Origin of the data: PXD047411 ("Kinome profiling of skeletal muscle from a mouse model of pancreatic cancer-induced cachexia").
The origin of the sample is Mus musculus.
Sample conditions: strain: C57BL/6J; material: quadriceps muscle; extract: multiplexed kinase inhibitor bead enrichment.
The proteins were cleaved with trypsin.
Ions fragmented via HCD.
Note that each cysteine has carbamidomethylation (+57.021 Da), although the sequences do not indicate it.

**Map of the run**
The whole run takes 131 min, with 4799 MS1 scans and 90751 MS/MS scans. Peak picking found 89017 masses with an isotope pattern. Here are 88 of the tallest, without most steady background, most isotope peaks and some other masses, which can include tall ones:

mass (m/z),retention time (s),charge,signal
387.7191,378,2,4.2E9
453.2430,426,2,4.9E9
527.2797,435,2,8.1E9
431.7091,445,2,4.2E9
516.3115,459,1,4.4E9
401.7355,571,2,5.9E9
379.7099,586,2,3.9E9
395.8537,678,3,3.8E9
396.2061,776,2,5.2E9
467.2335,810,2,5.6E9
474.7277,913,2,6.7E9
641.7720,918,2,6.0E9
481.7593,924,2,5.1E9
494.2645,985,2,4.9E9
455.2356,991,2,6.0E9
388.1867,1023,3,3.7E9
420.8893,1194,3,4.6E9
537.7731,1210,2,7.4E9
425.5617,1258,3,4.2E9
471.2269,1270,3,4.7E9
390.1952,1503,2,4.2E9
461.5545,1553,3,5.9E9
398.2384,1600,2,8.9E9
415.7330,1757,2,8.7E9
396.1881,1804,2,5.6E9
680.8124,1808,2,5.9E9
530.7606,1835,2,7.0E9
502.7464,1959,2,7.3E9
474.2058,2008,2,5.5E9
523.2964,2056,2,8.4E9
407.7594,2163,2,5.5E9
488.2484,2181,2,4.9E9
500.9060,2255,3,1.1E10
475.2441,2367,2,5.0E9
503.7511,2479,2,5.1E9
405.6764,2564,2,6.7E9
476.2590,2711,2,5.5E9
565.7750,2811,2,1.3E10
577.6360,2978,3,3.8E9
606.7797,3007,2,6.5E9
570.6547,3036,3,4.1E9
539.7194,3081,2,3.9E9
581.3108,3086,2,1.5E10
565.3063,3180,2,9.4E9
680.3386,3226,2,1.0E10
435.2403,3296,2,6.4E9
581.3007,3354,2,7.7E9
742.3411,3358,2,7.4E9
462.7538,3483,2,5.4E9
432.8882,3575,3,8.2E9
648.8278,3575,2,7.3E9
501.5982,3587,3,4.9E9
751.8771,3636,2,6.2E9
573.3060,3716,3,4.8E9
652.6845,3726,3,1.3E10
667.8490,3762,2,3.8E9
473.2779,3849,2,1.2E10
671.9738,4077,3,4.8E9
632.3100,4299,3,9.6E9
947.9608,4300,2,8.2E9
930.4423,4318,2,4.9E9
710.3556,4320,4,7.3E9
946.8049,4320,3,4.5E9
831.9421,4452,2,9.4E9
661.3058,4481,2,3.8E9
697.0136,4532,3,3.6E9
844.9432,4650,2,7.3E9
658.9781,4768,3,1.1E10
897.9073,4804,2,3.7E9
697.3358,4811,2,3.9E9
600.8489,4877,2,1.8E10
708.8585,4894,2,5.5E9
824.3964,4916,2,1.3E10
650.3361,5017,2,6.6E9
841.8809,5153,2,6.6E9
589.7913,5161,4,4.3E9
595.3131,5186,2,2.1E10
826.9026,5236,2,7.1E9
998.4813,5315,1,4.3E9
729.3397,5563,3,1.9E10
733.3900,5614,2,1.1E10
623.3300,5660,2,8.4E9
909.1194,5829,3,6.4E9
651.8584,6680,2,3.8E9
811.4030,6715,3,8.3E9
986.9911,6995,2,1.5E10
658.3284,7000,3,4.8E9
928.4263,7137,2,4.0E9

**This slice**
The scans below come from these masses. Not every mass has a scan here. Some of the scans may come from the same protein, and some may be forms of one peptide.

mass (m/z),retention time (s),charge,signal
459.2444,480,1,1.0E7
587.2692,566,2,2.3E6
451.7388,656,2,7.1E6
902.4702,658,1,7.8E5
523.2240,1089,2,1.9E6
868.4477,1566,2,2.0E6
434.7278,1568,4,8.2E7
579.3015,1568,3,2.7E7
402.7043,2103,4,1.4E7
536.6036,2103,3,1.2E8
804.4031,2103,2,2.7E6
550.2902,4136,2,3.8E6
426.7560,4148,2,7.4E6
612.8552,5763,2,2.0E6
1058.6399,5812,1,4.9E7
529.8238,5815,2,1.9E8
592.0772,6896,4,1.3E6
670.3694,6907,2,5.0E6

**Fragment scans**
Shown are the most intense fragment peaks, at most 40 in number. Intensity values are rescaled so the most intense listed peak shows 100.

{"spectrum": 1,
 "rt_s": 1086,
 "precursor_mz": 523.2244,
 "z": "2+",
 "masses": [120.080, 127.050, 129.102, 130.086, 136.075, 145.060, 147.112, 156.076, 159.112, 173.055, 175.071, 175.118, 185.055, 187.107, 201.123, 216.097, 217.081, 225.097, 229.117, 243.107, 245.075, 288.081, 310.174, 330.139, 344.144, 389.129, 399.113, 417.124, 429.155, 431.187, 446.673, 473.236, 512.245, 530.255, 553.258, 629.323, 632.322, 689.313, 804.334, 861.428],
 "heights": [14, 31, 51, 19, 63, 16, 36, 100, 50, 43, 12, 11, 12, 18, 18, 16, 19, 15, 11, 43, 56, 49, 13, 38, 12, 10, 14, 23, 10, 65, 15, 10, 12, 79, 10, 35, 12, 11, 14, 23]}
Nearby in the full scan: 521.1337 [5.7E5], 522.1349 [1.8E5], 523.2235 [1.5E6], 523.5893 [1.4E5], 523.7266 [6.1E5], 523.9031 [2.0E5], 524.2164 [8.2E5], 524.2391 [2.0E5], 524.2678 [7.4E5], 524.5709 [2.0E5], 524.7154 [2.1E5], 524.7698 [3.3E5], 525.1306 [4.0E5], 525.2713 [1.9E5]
Call: GDDEVVTSSH [99%]
Protein: Titin (Ttn, A2ASS6)
Explained peaks: a2+ = 145.060; y1+ = 156.076; b2+ = 173.055; int SS = 175.071; int VT = 201.123; int DE-CO = 217.081; y2-H2O+ = 225.097; int EV = 229.117; y2+ = 243.107; int DE = 245.075; b3+ = 288.081; y3+ = 330.139; int DEV = 344.144; a4+ = 389.129; b4-H2O+ = 399.113; b4+ = 417.124; y4+ = 431.187; y5-H2O+ = 512.245; y5+ = 530.255; y6+ = 629.323

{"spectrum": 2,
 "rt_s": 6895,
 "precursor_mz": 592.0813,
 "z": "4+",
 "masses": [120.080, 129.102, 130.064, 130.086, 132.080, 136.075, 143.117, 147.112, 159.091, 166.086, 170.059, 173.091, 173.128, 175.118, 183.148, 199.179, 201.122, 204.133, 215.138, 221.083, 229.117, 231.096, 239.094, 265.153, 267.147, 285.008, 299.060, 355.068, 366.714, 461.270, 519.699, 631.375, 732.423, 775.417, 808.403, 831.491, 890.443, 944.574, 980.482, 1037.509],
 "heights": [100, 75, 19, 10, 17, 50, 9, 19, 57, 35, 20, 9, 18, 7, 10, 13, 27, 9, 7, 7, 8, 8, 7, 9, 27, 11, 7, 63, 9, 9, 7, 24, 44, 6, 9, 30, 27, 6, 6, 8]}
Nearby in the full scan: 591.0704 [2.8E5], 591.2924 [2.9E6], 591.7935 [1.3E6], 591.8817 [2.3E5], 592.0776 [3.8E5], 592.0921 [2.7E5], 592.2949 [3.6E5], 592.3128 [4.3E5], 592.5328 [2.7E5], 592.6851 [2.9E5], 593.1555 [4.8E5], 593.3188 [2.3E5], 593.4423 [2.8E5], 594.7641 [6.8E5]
Call: WTEYSVVKDLSLIVTGLKEGK [90%]
Protein: Titin (Ttn, A2ASS6)
Explained peaks: y1-H2O+ = 129.102; y1-NH3+ = 130.086; imm(Y) = 136.075; y1+ = 147.112; imm(W) = 159.091; y2+ = 204.133; y7++ = 366.714; y4+ = 461.270; y6+ = 631.375; y7+ = 732.423; y8+ = 831.491; y9+ = 944.574

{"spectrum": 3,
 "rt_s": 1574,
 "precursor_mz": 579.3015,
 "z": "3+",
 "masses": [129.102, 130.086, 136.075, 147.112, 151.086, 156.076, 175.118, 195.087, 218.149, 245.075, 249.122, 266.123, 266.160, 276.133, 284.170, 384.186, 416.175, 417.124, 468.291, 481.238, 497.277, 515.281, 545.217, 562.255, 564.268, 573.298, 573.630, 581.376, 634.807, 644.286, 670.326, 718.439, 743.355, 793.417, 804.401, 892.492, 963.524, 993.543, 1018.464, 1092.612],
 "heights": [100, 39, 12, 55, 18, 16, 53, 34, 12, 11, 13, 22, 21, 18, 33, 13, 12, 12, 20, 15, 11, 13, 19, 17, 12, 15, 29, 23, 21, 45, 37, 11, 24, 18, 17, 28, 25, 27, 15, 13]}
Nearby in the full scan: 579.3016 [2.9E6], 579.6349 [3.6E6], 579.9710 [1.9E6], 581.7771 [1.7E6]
Call: KGDDEVVTSSHLAIHK [99%]
Protein: Titin (Ttn, A2ASS6)
Explained peaks: y1-H2O+ = 129.102; y1-NH3+ = 130.086; y1+ = 147.112; int DE = 245.075; y2-H2O+ = 266.160; y2+ = 284.170; b4+ = 416.175; int GDDE = 417.124; y4+ = 468.291; y9++ = 497.277; b5+ = 545.217; p-H2O+++ = 573.298; p-NH3+++ = 573.630; y5+ = 581.376; b12++ = 634.807; b6+ = 644.286; b13++ = 670.326; y6+ = 718.439; b7+ = 743.355; y15++ = 804.401; y8+ = 892.492; y9+ = 993.543; b10+ = 1018.464; y10+ = 1092.612

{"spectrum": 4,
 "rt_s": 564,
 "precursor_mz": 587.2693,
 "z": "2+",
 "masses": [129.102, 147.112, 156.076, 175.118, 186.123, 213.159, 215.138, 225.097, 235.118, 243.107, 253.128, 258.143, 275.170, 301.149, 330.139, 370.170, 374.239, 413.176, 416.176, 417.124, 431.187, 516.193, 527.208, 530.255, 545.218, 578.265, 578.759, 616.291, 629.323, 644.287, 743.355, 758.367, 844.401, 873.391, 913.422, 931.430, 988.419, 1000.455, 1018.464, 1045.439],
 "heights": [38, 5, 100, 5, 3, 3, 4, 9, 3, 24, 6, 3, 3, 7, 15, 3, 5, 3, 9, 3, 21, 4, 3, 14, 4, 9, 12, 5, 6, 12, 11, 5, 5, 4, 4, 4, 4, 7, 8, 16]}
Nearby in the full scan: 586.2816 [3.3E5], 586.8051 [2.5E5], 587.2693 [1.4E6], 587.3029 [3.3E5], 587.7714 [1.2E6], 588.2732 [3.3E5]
Compared with scan 1, this peptide measures about 128.09 Da heavier. Recurring here: that scan's y1+, y2+, y3+, y4+, y5+ and y6+. Moved by the same mass: scan 1's b2+ to 301.149 (b3+ here), b3+ to 416.176 (b4+ here), b4+ to 545.218 (b5+ here).
Call: KGDDEVVTSSH [99%]
Protein: Titin (Ttn, A2ASS6)
Explained peaks: y1+ = 156.076; b2+ = 186.123; y2-H2O+ = 225.097; y2+ = 243.107; b3+ = 301.149; y3+ = 330.139; y4-H2O+ = 413.176; b4+ = 416.176; int GDDE = 417.124; y4+ = 431.187; b5-H2O+ = 527.208; y5+ = 530.255; b5+ = 545.218; p-H2O++ = 578.265; p-NH3++ = 578.759; a6+ = 616.291; y6+ = 629.323; b6+ = 644.287; b7+ = 743.355; y7+ = 758.367; b8+ = 844.401; y8+ = 873.391; b9-H2O+ = 913.422; b9+ = 931.430; y9+ = 988.419; b10-H2O+ = 1000.455; b10+ = 1018.464; y10+ = 1045.439

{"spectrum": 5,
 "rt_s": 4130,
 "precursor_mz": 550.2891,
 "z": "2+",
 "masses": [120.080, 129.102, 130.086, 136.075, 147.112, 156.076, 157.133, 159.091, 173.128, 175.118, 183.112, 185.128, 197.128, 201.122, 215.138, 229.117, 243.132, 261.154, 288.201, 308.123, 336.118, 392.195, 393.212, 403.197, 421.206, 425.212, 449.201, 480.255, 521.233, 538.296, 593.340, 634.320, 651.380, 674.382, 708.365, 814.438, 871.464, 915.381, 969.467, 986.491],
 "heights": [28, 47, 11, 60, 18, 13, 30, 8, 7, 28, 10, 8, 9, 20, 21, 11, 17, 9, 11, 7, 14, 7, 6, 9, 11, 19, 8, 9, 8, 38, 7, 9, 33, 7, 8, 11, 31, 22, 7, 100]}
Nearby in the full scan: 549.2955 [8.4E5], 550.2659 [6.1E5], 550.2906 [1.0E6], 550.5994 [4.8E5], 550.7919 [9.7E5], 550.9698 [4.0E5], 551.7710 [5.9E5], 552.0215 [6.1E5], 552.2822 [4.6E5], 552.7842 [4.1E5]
Call: IDGYIISYR [99%]
Protein: Titin (Ttn, A2ASS6)
Explained peaks: imm(Y) = 136.075; y1+ = 175.118; a2+ = 201.122; b2+ = 229.117; int DGY = 336.118; a4+ = 421.206; y3+ = 425.212; b4+ = 449.201; y4+ = 538.296; y5+ = 651.380; y6+ = 814.438; y7+ = 871.464; y8-NH3+ = 969.467; y8+ = 986.491

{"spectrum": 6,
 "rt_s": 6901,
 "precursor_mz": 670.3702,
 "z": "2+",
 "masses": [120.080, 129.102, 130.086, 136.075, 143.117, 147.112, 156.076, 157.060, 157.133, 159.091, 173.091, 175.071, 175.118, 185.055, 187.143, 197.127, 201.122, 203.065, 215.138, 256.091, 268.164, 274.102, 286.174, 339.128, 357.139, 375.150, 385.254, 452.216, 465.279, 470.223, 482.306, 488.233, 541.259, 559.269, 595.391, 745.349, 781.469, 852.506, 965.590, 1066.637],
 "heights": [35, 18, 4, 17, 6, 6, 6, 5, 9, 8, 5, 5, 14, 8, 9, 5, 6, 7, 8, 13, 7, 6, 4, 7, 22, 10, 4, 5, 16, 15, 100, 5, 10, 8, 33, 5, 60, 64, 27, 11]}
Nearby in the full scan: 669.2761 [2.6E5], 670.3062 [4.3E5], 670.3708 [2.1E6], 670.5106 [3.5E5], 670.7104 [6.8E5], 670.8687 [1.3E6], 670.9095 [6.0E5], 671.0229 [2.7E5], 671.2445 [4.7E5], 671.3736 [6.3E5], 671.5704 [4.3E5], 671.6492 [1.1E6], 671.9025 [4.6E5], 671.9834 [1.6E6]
Call: N(deam)SATLAWLPPLR [99%]
Protein: Titin (Ttn, A2ASS6)
Explained peaks: imm(W) = 159.091; int AT = 173.091; a2+ = 175.071; y1+ = 175.118; b2-H2O+ = 185.055; int TL-CO = 187.143; int TL-H2O = 197.127; b2+ = 203.065; int TL = 215.138; b3-H2O+ = 256.091; int ATL-H2O = 268.164; b3+ = 274.102; int ATL = 286.174; b4-H2O+ = 357.139; b4+ = 375.150; y3+ = 385.254; y4-NH3+ = 465.279; b5-H2O+ = 470.223; y4+ = 482.306; b5+ = 488.233; b6-H2O+ = 541.259; b6+ = 559.269; y5+ = 595.391; b7+ = 745.349; y6+ = 781.469; y7+ = 852.506; y8+ = 965.590; y9+ = 1066.637

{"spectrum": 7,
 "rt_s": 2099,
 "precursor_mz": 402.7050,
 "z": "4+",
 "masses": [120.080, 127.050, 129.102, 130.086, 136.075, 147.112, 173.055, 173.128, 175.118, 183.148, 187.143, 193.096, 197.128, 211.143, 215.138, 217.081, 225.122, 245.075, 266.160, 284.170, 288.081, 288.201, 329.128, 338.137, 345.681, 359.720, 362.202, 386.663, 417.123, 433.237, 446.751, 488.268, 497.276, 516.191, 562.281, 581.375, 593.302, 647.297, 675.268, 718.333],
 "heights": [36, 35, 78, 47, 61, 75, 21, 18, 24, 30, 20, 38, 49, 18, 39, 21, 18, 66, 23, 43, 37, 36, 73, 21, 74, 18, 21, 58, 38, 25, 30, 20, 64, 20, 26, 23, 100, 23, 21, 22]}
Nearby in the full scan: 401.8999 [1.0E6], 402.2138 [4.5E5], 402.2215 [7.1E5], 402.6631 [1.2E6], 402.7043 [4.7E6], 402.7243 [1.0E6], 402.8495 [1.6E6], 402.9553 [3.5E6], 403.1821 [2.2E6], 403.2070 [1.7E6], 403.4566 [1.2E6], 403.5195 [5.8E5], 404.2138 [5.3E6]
Compared with scan 3, the neutral mass is about 128.09 Da lighter. Shared peaks include scan 3's y1+, y2+, y5+ and y9++. Shifted by that mass: that scan's b4+ to 288.081 (b3+ here), b5+ to 417.123 (b4+ here), b6+ to 516.191 (b5+ here).
Call: GDDEVVTSSHLAIHK [99%]
Protein: Titin (Ttn, A2ASS6)
Explained peaks: y1-H2O+ = 129.102; y1-NH3+ = 130.086; y1+ = 147.112; b2+ = 173.055; y2-H2O+ = 266.160; y2+ = 284.170; b3+ = 288.081; y6++ = 359.720; b4+ = 417.123; y8++ = 446.751; y9-H2O++ = 488.268; y9++ = 497.276; b5+ = 516.191; y5+ = 581.375

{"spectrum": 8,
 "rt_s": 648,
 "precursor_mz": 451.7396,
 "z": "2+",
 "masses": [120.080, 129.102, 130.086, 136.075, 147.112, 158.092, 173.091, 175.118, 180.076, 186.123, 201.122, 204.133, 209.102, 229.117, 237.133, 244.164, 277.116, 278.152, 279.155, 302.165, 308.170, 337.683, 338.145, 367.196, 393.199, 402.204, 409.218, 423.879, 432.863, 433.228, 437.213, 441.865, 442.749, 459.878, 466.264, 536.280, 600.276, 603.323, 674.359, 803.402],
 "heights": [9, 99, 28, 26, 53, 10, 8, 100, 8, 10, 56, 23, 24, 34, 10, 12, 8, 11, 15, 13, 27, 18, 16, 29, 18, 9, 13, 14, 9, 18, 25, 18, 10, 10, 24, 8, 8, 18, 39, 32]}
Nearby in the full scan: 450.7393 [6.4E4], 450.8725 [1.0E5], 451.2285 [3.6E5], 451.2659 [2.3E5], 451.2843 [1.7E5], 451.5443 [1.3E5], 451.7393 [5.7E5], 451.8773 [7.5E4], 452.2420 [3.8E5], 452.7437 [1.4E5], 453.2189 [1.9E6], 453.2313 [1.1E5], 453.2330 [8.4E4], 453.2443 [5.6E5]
Call: VEAHVYGK [99%]
Protein: Titin (Ttn, A2ASS6)
Explained peaks: y1-H2O+ = 129.102; y1-NH3+ = 130.086; imm(Y) = 136.075; y1+ = 147.112; y2-H2O+ = 186.123; a2+ = 201.122; y2+ = 204.133; int AH = 209.102; b2+ = 229.117; int HV = 237.133; y5++ = 302.165; int AHV = 308.170; y6++ = 337.683; int EAH = 338.145; y3+ = 367.196; y7-H2O++ = 393.199; y7++ = 402.204; a4+ = 409.218; b4+ = 437.213; y4+ = 466.264; b5+ = 536.280; y5+ = 603.323; y6+ = 674.359; y7+ = 803.402

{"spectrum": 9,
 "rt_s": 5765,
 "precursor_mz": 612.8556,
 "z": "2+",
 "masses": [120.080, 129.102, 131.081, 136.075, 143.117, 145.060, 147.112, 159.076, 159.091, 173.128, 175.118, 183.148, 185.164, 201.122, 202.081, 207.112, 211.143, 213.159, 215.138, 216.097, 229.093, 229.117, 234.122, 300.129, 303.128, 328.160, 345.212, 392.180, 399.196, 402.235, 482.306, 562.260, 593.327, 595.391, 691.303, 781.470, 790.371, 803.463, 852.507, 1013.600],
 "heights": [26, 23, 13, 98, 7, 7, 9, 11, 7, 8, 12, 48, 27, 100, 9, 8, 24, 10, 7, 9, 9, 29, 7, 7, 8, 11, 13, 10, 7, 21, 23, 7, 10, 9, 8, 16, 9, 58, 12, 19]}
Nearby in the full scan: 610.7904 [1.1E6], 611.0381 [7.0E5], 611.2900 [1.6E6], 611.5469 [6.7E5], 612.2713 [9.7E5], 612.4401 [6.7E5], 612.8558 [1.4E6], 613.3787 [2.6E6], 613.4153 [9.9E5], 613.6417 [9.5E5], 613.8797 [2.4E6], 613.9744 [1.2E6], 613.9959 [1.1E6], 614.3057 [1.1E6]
Against scan 6, this peptide measures about 115.03 Da lighter. The peaks in common include scan 6's y1+, y4+, y5+, y6+ and y7+. Shifted by that mass: scan 6's b3+ to 159.076 (b2+ here).
Call: SATLAWLPPLR [90%]
Protein: Titin (Ttn, A2ASS6)
Explained peaks: a2+ = 131.081; b2+ = 159.076; imm(W) = 159.091; y1+ = 175.118; y4+ = 482.306; y5+ = 595.391; y6+ = 781.470; y7+ = 852.507

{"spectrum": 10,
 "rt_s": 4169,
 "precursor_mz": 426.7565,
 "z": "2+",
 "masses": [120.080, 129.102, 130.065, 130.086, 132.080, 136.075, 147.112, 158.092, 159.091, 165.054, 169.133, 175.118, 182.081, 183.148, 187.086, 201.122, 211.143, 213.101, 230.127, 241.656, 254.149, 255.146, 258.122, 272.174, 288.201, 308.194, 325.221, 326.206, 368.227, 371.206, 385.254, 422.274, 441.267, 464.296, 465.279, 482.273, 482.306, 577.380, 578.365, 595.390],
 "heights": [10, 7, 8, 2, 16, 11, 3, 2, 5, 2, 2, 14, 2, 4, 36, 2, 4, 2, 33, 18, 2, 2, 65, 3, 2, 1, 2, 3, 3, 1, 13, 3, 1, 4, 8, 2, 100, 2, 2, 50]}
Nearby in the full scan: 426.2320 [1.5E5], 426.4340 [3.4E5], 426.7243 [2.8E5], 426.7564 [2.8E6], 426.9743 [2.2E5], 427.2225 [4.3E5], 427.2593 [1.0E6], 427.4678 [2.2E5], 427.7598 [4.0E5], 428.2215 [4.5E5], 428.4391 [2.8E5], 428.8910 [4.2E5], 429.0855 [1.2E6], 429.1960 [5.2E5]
Relative to scan 9, the neutral mass is about 372.20 Da lighter. Recurring here: that scan's y1+, y4+ and y5+.
Call: AWLPPLR [99%]
Protein: Titin (Ttn, A2ASS6)
Explained peaks: y1-NH3+ = 158.092; imm(W) = 159.091; y1+ = 175.118; int LP-CO = 183.148; int LP = 211.143; a2+ = 230.127; y4++ = 241.656; b2+ = 258.122; y2+ = 288.201; int LPP = 308.194; y3-NH3+ = 368.227; b3+ = 371.206; y3+ = 385.254; y4-H2O+ = 464.296; y4-NH3+ = 465.279; y4+ = 482.306; y5-NH3+ = 578.365; y5+ = 595.390

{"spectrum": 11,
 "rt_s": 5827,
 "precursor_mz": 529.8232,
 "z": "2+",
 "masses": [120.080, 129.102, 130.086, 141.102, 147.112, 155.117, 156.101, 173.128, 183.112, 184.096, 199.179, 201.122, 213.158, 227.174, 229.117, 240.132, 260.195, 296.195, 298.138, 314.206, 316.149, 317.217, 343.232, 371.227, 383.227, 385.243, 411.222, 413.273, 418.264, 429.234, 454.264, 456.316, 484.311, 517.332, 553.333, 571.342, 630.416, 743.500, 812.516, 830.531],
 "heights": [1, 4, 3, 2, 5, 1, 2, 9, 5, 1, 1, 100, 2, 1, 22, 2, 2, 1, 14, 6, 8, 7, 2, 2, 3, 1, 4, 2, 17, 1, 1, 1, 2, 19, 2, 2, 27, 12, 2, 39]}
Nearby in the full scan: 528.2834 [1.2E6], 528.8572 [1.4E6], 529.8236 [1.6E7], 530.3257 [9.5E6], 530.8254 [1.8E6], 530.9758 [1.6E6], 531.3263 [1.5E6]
Call: DLSLIVTGLK [99%]
Protein: Titin (Ttn, A2ASS6)
Explained peaks: y1-H2O+ = 129.102; y1-NH3+ = 130.086; y1+ = 147.112; int LI-CO = 199.179; a2+ = 201.122; int IV = 213.158; int LI = 227.174; b2+ = 229.117; y2+ = 260.195; int LSL-H2O = 296.195; b3-H2O+ = 298.138; int LSL = 314.206; b3+ = 316.149; y3+ = 317.217; int IVTG = 371.227; b4-H2O+ = 411.222; int SLIV = 413.273; y4+ = 418.264; b4+ = 429.234; y5+ = 517.332; y6+ = 630.416; y7+ = 743.500; y8-H2O+ = 812.516; y8+ = 830.531

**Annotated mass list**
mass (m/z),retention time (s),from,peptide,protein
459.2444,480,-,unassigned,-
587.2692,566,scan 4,KGDDEVVTSSH,Ttn
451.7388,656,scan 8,VEAHVYGK,Ttn
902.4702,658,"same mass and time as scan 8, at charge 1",VEAHVYGK,Ttn
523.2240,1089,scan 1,GDDEVVTSSH,Ttn
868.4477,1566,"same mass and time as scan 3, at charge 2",KGDDEVVTSSHLAIHK,Ttn
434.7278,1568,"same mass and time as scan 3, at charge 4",KGDDEVVTSSHLAIHK,Ttn
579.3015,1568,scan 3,KGDDEVVTSSHLAIHK,Ttn
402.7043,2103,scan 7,GDDEVVTSSHLAIHK,Ttn
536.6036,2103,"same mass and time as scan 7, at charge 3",GDDEVVTSSHLAIHK,Ttn
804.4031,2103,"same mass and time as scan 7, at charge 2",GDDEVVTSSHLAIHK,Ttn
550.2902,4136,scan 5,IDGYIISYR,Ttn
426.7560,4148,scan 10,AWLPPLR,Ttn
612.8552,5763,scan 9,SATLAWLPPLR,Ttn
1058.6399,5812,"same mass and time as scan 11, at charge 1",DLSLIVTGLK,Ttn
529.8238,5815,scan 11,DLSLIVTGLK,Ttn
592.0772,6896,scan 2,WTEYSVVKDLSLIVTGLKEGK,Ttn
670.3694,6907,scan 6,N(deam)SATLAWLPPLR,Ttn

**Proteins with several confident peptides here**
- Scans 1, 2, 3, 4, 5, 6, 7, 8, 9, 10 and 11: 11 peptides of Titin (Ttn, A2ASS6). These scans cover residues 20602-20613, 20619-20627, 20636-20656, 20707-20714 and 20723-20738 of its 35213 residues.